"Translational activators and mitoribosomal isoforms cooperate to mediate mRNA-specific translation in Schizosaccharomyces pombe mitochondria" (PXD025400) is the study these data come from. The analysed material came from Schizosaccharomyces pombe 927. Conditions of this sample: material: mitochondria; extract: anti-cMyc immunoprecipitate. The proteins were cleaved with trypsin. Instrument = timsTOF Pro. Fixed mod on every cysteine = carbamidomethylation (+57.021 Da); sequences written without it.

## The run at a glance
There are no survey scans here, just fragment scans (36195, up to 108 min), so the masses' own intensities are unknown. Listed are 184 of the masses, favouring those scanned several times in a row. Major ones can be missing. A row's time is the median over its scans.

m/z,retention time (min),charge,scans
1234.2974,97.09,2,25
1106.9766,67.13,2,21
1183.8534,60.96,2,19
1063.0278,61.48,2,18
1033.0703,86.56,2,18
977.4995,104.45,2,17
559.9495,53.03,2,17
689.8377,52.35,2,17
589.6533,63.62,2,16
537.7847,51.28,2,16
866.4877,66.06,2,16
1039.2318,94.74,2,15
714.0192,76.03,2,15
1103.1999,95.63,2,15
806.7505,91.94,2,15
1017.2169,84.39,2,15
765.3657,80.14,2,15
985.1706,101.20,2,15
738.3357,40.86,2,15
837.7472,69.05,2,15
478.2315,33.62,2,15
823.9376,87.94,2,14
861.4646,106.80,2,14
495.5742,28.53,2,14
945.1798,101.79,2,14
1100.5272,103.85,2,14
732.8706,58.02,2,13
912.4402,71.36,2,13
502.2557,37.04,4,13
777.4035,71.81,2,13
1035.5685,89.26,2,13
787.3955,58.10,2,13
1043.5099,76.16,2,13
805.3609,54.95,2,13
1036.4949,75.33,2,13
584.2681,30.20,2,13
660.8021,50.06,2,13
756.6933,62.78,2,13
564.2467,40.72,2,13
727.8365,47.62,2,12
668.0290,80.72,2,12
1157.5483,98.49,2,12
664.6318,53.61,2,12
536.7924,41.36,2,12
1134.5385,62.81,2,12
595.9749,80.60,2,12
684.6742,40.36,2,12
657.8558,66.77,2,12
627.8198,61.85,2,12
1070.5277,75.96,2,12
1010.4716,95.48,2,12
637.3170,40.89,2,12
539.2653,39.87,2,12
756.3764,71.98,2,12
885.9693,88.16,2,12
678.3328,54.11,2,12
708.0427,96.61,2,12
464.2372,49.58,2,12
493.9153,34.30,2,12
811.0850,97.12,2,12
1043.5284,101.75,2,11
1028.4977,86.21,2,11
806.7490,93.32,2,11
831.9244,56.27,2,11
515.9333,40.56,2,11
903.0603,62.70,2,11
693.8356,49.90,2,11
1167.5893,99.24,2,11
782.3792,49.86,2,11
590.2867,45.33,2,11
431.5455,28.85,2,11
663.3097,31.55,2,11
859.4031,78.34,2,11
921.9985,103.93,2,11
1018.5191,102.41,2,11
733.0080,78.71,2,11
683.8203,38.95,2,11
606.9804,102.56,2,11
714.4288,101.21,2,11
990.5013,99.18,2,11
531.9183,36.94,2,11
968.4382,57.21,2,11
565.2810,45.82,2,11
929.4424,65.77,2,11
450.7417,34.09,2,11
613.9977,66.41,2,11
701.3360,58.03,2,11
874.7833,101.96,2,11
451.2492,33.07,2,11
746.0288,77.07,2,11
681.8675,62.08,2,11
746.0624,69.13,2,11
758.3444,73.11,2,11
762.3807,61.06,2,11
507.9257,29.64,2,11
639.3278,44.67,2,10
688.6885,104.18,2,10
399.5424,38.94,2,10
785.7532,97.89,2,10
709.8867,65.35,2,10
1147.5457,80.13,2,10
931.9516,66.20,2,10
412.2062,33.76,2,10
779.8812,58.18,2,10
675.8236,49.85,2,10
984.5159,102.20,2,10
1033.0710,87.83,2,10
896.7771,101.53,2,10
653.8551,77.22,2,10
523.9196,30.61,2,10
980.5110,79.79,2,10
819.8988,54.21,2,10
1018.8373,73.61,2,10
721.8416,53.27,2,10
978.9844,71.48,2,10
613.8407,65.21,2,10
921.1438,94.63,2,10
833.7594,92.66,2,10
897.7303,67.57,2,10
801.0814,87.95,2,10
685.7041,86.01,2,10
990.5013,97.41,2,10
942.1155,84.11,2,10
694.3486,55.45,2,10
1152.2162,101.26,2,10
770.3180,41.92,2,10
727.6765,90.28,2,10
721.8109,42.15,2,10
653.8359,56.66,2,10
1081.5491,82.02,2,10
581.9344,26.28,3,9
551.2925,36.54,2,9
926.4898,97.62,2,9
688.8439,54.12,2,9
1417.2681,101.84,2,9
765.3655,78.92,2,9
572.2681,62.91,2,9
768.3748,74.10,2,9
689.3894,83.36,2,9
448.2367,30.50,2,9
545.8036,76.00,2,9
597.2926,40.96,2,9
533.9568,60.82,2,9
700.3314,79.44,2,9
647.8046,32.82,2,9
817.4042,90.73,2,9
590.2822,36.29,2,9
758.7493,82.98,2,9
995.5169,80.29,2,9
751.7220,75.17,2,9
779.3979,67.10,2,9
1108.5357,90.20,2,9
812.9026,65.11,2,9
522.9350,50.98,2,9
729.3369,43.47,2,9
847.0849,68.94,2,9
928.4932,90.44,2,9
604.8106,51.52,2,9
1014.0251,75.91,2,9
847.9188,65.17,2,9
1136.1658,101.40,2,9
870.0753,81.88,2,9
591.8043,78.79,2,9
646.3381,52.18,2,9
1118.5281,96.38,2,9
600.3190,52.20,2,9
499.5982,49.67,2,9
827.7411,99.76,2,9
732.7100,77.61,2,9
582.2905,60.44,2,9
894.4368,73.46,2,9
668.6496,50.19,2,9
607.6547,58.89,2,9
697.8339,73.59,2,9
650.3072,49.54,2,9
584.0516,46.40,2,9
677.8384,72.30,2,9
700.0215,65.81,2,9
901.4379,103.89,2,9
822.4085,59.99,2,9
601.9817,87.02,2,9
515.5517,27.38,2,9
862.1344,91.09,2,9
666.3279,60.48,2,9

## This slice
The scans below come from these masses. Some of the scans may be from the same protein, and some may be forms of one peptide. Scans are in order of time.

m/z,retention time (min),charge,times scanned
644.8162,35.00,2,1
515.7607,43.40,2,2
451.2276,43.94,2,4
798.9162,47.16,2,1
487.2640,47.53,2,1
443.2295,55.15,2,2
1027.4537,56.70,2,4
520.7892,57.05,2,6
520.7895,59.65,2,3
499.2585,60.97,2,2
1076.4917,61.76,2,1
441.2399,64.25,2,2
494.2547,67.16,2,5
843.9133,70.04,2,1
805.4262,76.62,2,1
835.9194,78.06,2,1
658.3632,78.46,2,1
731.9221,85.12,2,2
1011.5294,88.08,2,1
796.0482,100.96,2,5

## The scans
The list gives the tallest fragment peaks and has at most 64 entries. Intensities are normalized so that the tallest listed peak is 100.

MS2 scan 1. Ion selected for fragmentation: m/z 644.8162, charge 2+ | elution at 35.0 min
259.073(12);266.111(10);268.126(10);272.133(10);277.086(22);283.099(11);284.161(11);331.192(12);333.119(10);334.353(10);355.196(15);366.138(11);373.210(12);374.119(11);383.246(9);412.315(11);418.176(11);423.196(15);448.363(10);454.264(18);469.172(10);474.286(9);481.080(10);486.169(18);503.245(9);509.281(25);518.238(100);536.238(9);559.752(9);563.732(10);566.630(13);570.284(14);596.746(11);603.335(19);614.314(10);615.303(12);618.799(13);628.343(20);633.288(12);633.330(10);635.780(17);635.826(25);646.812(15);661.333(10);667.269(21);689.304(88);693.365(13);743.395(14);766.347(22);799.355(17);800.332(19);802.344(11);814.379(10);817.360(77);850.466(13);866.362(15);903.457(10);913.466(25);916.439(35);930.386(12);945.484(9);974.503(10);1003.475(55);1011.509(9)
Best hit: ATISVQGNPNCK, very likely, 90%
Annotation:
518.238 y4
689.304 y6
817.360 y7
916.439 y8
1003.475 y9
373.210 b4
800.332 y7-NH3
355.196 b4-H2O
454.264 b5-H2O
635.826 parent-H2O²⁺

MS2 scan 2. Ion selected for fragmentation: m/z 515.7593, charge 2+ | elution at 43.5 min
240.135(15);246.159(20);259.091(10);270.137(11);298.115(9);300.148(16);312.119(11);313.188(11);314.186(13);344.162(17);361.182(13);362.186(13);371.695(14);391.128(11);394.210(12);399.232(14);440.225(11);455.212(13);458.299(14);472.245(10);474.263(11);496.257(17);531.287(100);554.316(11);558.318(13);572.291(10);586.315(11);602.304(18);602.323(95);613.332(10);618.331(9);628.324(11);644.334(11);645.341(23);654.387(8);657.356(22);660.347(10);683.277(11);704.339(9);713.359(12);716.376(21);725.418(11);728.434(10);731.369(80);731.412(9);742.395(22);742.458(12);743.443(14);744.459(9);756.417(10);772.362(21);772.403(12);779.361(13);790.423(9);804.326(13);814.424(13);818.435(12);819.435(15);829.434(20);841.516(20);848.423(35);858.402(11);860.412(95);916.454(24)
Best hit: GIEEAGIDAR, near certain, 99%
Annotation:
246.159 y2
361.182 y3
474.263 y4
531.287 y5
602.323 y6
731.369 y7
860.412 y8
344.162 y3-NH3
713.359 y7-H2O

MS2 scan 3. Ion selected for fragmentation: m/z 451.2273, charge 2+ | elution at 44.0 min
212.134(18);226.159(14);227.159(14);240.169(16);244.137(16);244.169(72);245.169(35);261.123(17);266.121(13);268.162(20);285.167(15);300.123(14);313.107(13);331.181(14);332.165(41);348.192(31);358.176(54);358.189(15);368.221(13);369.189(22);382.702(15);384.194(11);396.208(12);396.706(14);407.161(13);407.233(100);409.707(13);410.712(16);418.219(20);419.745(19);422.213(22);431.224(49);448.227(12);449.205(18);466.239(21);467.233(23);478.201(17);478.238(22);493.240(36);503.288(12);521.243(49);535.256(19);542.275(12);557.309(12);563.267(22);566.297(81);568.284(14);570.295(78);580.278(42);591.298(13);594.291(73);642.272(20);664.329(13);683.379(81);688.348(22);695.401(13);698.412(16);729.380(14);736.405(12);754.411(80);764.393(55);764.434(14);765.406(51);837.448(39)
Best hit: M[Oxidation]ALYYPK, near certain, 99%
Annotation:
244.169 y2
407.233 y3
570.295 y4
683.379 y5
754.411 y6
332.165 b3
594.291 b5-CH4SO
348.192 internal-ALY

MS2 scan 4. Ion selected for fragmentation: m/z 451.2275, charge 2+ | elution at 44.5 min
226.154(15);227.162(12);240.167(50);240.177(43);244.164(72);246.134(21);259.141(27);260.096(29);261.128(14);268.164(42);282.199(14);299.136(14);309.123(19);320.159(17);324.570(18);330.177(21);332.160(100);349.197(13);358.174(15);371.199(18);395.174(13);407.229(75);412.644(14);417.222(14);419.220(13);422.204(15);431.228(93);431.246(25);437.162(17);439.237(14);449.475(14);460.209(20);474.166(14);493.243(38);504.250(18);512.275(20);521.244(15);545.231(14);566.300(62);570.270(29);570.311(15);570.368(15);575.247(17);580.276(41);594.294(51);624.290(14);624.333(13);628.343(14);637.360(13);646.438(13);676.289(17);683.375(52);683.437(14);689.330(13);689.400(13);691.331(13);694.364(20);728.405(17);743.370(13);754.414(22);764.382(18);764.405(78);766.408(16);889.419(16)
The same precursor as scan 3 and at about the same time. The peaks in common include that scan's b3, y2, y3, y5 and y6.
Best hit: M[Oxidation]ALYYPK, near certain, 99%
Annotation:
244.164 y2
407.229 y3
683.375 y5
754.414 y6
332.160 b3
226.154 y2-H2O
268.164 b3-CH4SO
431.228 b4-CH4SO
594.294 b5-CH4SO

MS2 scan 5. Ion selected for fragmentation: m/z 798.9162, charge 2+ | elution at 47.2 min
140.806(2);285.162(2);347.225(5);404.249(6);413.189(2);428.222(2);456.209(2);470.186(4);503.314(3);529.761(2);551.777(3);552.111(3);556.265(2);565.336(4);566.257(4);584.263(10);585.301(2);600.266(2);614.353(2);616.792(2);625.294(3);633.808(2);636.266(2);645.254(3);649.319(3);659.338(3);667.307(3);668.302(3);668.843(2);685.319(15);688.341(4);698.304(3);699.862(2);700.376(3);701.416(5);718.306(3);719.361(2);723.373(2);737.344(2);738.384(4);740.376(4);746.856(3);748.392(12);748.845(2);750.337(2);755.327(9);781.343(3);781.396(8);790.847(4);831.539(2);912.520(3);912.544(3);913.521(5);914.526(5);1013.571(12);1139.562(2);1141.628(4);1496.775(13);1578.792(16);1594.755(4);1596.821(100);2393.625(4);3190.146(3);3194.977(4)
Best hit: TPQEQTNPPTVGLSK, near certain, 99%
Annotation:
347.225 y3
404.249 y4
503.314 y5
701.416 y7
912.520 y9
1013.571 y10
1141.628 y11
699.862 y13²⁺
748.392 y14²⁺
456.209 b4
584.263 b5
685.319 b6
566.257 b5-H2O
667.307 b6-H2O
668.302 b6-NH3
781.343 b7-H2O
1596.821 parent
565.336 internal-PPTVGL

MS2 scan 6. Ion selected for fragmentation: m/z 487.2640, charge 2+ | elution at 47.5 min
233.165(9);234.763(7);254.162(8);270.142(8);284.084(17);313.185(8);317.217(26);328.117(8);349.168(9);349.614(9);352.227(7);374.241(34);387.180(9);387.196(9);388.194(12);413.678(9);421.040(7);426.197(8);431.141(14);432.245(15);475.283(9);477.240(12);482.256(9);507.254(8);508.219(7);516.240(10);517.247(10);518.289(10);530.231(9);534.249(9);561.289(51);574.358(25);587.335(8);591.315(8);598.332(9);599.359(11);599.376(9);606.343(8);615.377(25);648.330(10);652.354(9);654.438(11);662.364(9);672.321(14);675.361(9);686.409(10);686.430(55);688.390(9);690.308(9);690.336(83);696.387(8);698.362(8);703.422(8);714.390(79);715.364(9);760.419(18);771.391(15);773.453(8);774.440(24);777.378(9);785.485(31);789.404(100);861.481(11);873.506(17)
Best hit: ALVEEDGLK, near certain, 99%
Annotation:
317.217 y3
432.245 y4
561.289 y5
690.336 y6
789.404 y7
672.321 y6-H2O
771.391 y7-H2O
431.141 internal-EEDG

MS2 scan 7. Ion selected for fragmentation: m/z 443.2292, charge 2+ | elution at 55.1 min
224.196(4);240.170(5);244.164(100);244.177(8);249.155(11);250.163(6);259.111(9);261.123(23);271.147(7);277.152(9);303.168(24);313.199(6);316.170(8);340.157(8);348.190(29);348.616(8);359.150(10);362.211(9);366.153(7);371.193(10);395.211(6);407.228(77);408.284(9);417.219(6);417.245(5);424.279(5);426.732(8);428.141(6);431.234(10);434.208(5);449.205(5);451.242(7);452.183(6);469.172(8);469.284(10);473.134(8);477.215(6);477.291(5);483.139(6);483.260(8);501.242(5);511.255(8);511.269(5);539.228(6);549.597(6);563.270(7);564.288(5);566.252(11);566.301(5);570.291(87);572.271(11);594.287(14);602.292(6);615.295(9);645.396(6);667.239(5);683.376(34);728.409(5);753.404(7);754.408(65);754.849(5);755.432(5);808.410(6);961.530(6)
Compared with scan 3, the neutral mass is about 16.00 Da lighter. Recurring here: that scan's y2, y3, y4, y5 and y6. Moved by the same mass: that scan's b3 to 316.170.
Best hit: MALYYPK, near certain, 99%
Annotation:
244.164 y2
407.228 y3
570.291 y4
683.376 y5
754.408 y6
316.170 b3
261.123 internal-YP
277.152 internal-LY
348.190 internal-ALY
511.255 internal-ALYY

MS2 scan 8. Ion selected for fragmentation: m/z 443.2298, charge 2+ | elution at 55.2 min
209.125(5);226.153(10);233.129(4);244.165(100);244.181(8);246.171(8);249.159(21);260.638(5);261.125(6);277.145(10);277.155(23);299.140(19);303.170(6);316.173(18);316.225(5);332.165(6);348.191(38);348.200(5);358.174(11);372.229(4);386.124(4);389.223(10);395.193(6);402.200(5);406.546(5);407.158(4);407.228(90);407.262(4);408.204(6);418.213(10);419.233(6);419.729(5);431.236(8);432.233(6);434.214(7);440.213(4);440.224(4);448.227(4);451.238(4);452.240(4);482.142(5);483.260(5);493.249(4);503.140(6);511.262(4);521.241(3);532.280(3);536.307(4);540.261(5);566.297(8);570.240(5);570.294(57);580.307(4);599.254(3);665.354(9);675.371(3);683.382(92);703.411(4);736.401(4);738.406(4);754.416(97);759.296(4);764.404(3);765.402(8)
Same precursor as scan 7 and at about the same time. Shared peaks include that scan's b3, y2, y3, y4, y5 and y6.
Best hit: MALYYPK, near certain, 99%
Annotation:
244.165 y2
407.228 y3
570.294 y4
683.382 y5
754.416 y6
316.173 b3
389.223 y3-H2O
233.129 internal-YP-CO
249.159 internal-LY-CO
261.125 internal-YP
277.155 internal-LY
348.191 internal-ALY

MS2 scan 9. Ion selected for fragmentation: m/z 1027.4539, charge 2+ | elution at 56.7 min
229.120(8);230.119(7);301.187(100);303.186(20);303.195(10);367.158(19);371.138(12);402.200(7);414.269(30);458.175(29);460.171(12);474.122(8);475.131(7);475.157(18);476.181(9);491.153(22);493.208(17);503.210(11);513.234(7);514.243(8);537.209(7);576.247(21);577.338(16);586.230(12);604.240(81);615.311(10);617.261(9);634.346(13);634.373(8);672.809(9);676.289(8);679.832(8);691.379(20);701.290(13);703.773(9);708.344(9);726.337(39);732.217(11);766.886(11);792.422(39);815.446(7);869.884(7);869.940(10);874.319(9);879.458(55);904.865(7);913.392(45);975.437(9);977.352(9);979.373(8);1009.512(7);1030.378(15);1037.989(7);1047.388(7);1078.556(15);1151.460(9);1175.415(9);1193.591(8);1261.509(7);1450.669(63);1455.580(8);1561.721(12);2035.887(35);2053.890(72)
Best hit: DISCQPCDAQSTGGYIPGK, near certain, 99%
Annotation:
301.187 y3
414.269 y4
577.338 y5
634.346 y6
691.379 y7
792.422 y8
879.458 y9
1078.556 y11
1193.591 y12
1450.669 y14
869.884 y16²⁺
913.392 y17²⁺
229.120 b2
476.181 b4
604.240 b5
701.290 b6
1047.388 b9
1561.721 y15-NH3
904.865 y17-NH3²⁺
458.175 b4-H2O
586.230 b5-H2O
1030.378 b9-NH3
576.247 a5
2053.890 parent

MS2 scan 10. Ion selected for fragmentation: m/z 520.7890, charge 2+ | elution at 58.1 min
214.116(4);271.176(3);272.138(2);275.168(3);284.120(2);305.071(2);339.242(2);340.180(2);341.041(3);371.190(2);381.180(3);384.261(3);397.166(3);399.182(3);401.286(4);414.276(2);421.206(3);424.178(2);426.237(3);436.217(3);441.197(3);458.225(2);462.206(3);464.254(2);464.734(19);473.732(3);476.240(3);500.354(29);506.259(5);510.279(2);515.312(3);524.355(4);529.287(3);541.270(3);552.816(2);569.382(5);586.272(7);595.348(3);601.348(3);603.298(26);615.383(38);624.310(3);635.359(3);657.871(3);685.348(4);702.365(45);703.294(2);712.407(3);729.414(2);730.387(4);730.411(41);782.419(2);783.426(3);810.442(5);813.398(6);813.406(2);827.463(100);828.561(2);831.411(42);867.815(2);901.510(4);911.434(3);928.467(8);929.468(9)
Best hit: NVPDDVLIR, near certain, 99%
Annotation:
401.286 y3
500.354 y4
615.383 y5
730.411 y6
827.463 y7
214.116 b2
271.176 y2-NH3
384.261 y3-NH3
712.407 y6-H2O
810.442 y7-NH3

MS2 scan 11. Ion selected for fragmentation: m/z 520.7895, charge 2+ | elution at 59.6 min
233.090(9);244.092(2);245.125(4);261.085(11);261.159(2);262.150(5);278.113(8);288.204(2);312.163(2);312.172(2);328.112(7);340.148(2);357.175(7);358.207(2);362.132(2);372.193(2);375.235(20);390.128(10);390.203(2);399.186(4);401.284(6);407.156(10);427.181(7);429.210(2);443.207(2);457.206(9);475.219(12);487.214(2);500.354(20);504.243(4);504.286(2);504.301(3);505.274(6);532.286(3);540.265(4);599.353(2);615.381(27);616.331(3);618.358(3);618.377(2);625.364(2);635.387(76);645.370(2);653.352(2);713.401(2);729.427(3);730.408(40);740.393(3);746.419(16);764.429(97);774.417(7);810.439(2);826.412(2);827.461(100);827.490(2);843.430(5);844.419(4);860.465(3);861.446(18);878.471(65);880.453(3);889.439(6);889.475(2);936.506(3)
Same precursor as scan 10, but 2 min later. Shared peaks include scan 10's y3, y4, y5, y6 and y7.
Best hit: NVPDDVLIR, near certain, 99%
Annotation:
288.204 y2
401.284 y3
500.354 y4
615.381 y5
730.408 y6
827.461 y7
810.439 y7-NH3
328.112 internal-PDD
427.181 internal-VPDD
540.265 internal-PDDVL
653.352 internal-PDDVLI
Probably co-isolated: YNELFISR [z=2] - y2 262.150, b2 278.113, y3 375.235, b3 407.156, y5 635.387, y6 764.429, y7 878.471

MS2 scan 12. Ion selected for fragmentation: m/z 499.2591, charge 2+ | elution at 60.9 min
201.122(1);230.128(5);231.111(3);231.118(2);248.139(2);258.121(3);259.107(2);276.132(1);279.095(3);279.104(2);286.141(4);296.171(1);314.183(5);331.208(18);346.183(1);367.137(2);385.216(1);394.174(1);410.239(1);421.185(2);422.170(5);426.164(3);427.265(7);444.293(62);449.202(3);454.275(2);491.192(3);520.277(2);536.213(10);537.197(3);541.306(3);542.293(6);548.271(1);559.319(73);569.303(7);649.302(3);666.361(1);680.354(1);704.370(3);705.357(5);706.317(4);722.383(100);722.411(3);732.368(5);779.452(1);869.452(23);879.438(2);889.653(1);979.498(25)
Best hit: QFYDLGVR, near certain, 99%
Annotation:
331.208 y3
444.293 y4
559.319 y5
722.383 y6
869.452 y7
276.132 b2
314.183 y3-NH3
427.265 y4-NH3
541.306 y5-H2O
542.293 y5-NH3
704.370 y6-H2O
705.357 y6-NH3
258.121 b2-H2O
259.107 b2-NH3
421.185 b3-H2O
422.170 b3-NH3
536.213 b4-H2O
537.197 b4-NH3
649.302 b5-H2O
706.317 b6-H2O
248.139 a2
279.095 internal-YD
286.141 internal-DLG
426.164 internal-FYD
449.202 internal-YDLG

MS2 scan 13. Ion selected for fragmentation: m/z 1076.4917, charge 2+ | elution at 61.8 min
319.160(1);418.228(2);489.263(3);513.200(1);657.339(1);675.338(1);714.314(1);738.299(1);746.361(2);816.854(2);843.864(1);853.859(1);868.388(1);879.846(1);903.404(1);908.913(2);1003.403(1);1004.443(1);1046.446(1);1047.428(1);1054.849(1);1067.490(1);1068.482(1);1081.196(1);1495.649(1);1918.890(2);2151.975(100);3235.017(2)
Best hit: YATLAHNCDNVFADAAVDGK, very likely, 90%
Annotation:
319.160 y3
418.228 y4
489.263 y5
675.338 y7
746.361 y8
1495.649 y14
816.854 y15²⁺
908.913 y17²⁺
657.339 b6
1046.446 b9
843.864 y16-NH3²⁺
1067.490 parent-H2O²⁺
2151.975 parent

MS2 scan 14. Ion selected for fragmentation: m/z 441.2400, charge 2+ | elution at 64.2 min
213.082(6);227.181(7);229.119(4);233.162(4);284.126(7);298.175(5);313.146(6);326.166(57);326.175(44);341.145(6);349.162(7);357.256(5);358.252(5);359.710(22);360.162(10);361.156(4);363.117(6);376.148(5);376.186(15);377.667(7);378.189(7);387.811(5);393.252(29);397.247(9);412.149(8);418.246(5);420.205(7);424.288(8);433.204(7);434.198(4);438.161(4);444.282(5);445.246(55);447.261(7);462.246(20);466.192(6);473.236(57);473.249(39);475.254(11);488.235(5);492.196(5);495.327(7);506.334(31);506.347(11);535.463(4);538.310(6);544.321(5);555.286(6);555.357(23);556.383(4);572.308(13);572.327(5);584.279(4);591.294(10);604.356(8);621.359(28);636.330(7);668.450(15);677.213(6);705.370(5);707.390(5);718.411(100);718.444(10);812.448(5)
Best hit: YPDLFVK, very likely, 95%
Annotation:
393.252 y3
506.334 y4
621.359 y5
718.411 y6
359.710 y6²⁺
376.148 b3
376.186 internal-DLF
473.236 internal-PDLF
475.254 internal-DLFV
572.308 internal-PDLFV

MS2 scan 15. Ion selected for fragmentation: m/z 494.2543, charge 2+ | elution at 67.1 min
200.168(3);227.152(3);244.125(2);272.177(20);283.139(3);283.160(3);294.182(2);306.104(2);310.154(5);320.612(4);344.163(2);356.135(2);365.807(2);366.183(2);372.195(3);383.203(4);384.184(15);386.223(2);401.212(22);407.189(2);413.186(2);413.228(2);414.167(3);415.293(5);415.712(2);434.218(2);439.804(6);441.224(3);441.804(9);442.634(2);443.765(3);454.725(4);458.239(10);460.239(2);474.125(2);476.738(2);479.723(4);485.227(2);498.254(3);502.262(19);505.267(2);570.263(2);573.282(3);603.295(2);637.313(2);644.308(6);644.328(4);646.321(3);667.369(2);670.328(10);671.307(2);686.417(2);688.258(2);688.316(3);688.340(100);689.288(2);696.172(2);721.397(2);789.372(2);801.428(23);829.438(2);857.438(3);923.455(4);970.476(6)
Best hit: WIWTPER, near certain, 99%
Annotation:
401.212 y3
502.262 y4
688.340 y5
801.428 y6
383.203 y3-H2O
384.184 y3-NH3
485.227 y4-NH3
670.328 y5-H2O
671.307 y5-NH3
272.177 a2

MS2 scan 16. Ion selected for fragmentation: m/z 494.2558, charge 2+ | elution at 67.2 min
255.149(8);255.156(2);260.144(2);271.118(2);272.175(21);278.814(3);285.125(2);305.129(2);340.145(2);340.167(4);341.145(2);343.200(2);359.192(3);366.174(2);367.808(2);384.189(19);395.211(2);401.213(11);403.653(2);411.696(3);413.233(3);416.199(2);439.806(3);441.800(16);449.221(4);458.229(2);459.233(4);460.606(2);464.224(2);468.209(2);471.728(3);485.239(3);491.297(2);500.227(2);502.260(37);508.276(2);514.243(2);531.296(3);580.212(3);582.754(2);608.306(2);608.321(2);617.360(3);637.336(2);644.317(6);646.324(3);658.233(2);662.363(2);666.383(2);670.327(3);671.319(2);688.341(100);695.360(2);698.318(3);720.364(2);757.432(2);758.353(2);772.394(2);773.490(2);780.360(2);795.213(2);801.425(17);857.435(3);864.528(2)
The same precursor as scan 15 and at about the same time. Shared peaks include that scan's y3, y4, y5 and y6.
Best hit: WIWTPER, very likely, 95%
Annotation:
401.213 y3
502.260 y4
688.341 y5
801.425 y6
384.189 y3-NH3
485.239 y4-NH3
670.327 y5-H2O
671.319 y5-NH3
272.175 a2

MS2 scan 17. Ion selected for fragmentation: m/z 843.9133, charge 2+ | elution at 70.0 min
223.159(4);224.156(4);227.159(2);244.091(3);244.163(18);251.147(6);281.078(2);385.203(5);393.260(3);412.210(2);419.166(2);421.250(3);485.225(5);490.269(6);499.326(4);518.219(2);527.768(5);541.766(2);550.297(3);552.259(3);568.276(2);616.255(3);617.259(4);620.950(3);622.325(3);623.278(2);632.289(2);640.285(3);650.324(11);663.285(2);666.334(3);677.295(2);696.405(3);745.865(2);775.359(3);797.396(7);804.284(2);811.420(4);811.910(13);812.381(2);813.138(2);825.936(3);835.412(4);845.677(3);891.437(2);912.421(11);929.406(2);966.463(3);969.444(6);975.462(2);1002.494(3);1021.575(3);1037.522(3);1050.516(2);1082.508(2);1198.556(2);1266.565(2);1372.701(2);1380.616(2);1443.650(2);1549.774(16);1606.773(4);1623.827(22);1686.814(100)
Best hit: HIGLGGDFDGIDM[Oxidation]VPK, near certain, 99%
Annotation:
244.163 y2
490.269 y4
1266.565 y12
1549.774 y15
251.147 b2
421.250 b4
650.324 b7
797.396 b8
912.421 b9
969.444 b10
485.225 b10²⁺
1082.508 b11
541.766 b11²⁺
1443.650 b14
223.159 a2
393.260 a4
811.910 parent-CH4SO²⁺
835.412 parent-NH3²⁺
1686.814 parent

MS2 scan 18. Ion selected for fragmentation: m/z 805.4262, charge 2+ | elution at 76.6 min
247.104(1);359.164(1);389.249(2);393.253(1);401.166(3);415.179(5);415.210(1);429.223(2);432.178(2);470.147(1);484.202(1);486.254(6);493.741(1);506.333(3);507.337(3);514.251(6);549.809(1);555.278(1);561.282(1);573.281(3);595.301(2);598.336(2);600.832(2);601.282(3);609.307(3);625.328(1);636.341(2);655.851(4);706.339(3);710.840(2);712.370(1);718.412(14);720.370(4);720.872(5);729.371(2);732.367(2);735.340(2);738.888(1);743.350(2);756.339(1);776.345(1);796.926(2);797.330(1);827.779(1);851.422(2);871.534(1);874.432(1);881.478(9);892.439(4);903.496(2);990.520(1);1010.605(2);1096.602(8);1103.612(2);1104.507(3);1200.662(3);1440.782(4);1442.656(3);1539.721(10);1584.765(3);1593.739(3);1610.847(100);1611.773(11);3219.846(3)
Compared with scan 14, this peptide measures about 728.37 Da heavier. Recurring here: that scan's y3, y4 and y6. Moved by the same mass: that scan's b3 to 1104.507 (b10 here).
Best hit: GLEDVSKYPDLFVK, near certain, 99%
Annotation:
393.253 y3
506.333 y4
718.412 y6
881.478 y7
1096.602 y9
598.336 y10²⁺
655.851 y11²⁺
720.370 y12²⁺
415.179 b4
514.251 b5
601.282 b6
729.371 b7
892.439 b8
1104.507 b10
609.307 b11²⁺
732.367 b13²⁺
874.432 b8-H2O
486.254 b9-H2O²⁺
796.926 parent-NH3²⁺
720.872 y12²⁺ isotope

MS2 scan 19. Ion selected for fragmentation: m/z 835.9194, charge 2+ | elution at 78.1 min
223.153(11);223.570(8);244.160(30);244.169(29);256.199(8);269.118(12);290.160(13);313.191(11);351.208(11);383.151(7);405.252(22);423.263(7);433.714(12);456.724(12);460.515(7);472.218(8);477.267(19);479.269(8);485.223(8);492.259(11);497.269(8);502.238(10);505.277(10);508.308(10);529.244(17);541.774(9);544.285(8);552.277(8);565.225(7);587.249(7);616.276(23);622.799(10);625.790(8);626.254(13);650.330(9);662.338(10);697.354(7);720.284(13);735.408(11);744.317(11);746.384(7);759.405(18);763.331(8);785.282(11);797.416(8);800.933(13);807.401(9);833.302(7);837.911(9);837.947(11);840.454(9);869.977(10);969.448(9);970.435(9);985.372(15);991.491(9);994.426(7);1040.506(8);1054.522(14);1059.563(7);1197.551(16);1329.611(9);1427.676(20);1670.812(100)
Against scan 17, the neutral mass is about 15.99 Da lighter. Shared peaks include scan 17's b7, b10, b10²⁺, b11²⁺ and y2. Shifted by that mass: scan 17's b14 to 1427.676.
Best hit: HIGLGGDFDGIDMVPK, very likely, 90%
Annotation:
244.169 y2
759.405 y7
625.790 y12²⁺
650.330 b7
456.724 b9²⁺
969.448 b10
485.223 b10²⁺
541.774 b11²⁺
1197.551 b12
1427.676 b14
290.160 b3-H2O
223.153 a2

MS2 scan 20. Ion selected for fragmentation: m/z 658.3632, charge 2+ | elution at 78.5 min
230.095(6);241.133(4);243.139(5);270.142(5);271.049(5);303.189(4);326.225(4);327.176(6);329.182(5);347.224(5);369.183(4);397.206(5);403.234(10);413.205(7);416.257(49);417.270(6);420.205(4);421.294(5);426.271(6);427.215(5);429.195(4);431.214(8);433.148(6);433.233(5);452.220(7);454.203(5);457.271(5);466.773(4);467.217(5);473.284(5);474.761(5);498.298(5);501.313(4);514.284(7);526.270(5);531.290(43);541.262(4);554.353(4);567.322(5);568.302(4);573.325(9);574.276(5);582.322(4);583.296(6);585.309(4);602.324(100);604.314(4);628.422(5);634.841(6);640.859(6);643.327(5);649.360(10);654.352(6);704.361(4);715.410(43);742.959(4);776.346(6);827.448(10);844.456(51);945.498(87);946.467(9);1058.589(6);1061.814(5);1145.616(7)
Best hit: GLSITELADIAGR, near certain, 99%
Annotation:
416.257 y4
531.290 y5
602.324 y6
715.410 y7
844.456 y8
945.498 y9
1058.589 y10
1145.616 y11
585.309 y6-NH3
649.360 parent-H2O²⁺
429.195 internal-ELAD
431.214 internal-SITE

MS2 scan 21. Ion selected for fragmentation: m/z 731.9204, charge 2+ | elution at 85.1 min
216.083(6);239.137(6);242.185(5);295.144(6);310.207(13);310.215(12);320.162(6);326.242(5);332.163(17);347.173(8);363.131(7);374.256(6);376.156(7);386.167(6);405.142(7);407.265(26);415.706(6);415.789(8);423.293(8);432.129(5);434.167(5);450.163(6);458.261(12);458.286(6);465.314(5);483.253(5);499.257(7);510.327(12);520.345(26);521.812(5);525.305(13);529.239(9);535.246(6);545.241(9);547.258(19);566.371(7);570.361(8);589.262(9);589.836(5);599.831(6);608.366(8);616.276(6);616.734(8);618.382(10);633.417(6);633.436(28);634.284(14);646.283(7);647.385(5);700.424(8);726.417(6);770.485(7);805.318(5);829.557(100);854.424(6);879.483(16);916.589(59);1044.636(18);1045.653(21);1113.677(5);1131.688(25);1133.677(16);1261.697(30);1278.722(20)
Best hit: ALM[Oxidation]SQSPVIIFLK, near certain, 99%
Annotation:
407.265 y3
520.345 y4
633.436 y5
829.557 y7
916.589 y8
1044.636 y9
1131.688 y10
1278.722 y11
332.163 b3
547.258 b5
634.284 b6
242.185 y2-H2O
1113.677 y10-H2O
1261.697 y11-NH3
529.239 b5-H2O
616.276 b6-H2O
310.215 internal-PVI
326.242 internal-VII
450.163 internal-M[Oxidation]SQS

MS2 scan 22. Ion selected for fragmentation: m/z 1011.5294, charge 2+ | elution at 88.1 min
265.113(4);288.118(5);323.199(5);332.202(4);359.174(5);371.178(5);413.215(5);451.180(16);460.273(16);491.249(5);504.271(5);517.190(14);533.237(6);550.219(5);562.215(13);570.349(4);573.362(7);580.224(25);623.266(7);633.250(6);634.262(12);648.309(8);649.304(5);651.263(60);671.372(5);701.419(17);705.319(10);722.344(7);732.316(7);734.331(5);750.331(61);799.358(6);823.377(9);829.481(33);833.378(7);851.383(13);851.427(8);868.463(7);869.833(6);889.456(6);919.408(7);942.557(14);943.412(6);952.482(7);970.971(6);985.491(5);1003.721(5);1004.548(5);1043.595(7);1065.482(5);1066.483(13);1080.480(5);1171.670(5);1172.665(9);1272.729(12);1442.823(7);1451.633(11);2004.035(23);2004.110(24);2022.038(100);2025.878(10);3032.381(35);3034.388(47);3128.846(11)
Best hit: TGEYEAVTQTLQQIDVVK, near certain, 99%
Annotation:
460.273 y4
573.362 y5
701.419 y6
829.481 y7
942.557 y8
1043.595 y9
1171.670 y10
1272.729 y11
1442.823 y13
288.118 b3
451.180 b4
580.224 b5
651.263 b6
750.331 b7
851.383 b8
1080.480 b10
952.482 y17-NH3²⁺
562.215 b5-H2O
633.250 b6-H2O
732.316 b7-H2O
833.378 b8-H2O
623.266 a6
2022.038 parent

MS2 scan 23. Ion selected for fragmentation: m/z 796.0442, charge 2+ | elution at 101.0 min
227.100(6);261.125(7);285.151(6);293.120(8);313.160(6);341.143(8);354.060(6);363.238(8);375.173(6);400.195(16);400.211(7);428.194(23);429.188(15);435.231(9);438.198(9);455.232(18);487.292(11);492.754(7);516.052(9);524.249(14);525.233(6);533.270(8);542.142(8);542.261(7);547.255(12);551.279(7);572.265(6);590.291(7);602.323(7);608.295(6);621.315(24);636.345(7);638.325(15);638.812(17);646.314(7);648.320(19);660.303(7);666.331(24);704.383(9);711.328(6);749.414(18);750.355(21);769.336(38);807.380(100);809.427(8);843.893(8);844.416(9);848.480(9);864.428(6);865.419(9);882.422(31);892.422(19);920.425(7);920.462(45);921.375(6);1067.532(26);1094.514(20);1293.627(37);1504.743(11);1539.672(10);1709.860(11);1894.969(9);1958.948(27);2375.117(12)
Best hit: unknown

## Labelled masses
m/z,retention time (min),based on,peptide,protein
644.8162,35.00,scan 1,ATISVQGNPNCK,atp23
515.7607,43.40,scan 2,GIEEAGIDAR,fma2
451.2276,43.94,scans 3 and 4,M[Oxidation]ALYYPK,SPAC3A11.10c
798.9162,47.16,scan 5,TPQEQTNPPTVGLSK,fma2
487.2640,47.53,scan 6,ALVEEDGLK,fma2
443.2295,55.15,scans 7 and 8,MALYYPK,SPAC3A11.10c
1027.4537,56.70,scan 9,DISCQPCDAQSTGGYIPGK,atp23
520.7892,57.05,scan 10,NVPDDVLIR,SPAC3A11.10c
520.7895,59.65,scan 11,NVPDDVLIR,SPAC3A11.10c
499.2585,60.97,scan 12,QFYDLGVR,SPAC3A11.10c
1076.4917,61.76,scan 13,YATLAHNCDNVFADAAVDGK,SPAC3A11.10c
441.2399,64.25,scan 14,YPDLFVK,SPAC3A11.10c
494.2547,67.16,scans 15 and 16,WIWTPER,SPAC3A11.10c
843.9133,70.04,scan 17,HIGLGGDFDGIDM[Oxidation]VPK,SPAC3A11.10c
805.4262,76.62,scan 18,GLEDVSKYPDLFVK,SPAC3A11.10c
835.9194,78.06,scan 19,HIGLGGDFDGIDMVPK,SPAC3A11.10c
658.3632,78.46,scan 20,GLSITELADIAGR,SPAC3A11.10c
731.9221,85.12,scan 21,ALM[Oxidation]SQSPVIIFLK,atp23
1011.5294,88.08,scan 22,TGEYEAVTQTLQQIDVVK,SPAC3A11.10c
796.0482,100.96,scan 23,no label,-

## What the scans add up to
- Scans 1, 9 and 21: 3 peptides of Mitochondrial inner membrane protease atp23 (atp23, Q1MTR0). These scans cover residues 21-33, 47-65 and 147-158 of its 185 residues.
- Scans 2, 5 and 6: 3 peptides of Methionine aminopeptidase 2 (fma2, O60085). These scans cover residues 61-75, 154-162 and 235-244 of its 426 residues.
- Scans 3, 4, 7, 8, 10, 11, 12, 13, 14, 15, 16, 17, 18, 19, 20 and 22: 10 peptides of Uncharacterized dipeptidase C3A11.10c (SPAC3A11.10c, O14124). These scans cover residues 46-52, 129-146, 148-154, 195-222, 283-291, 336-365 and 370-382 of its 409 residues.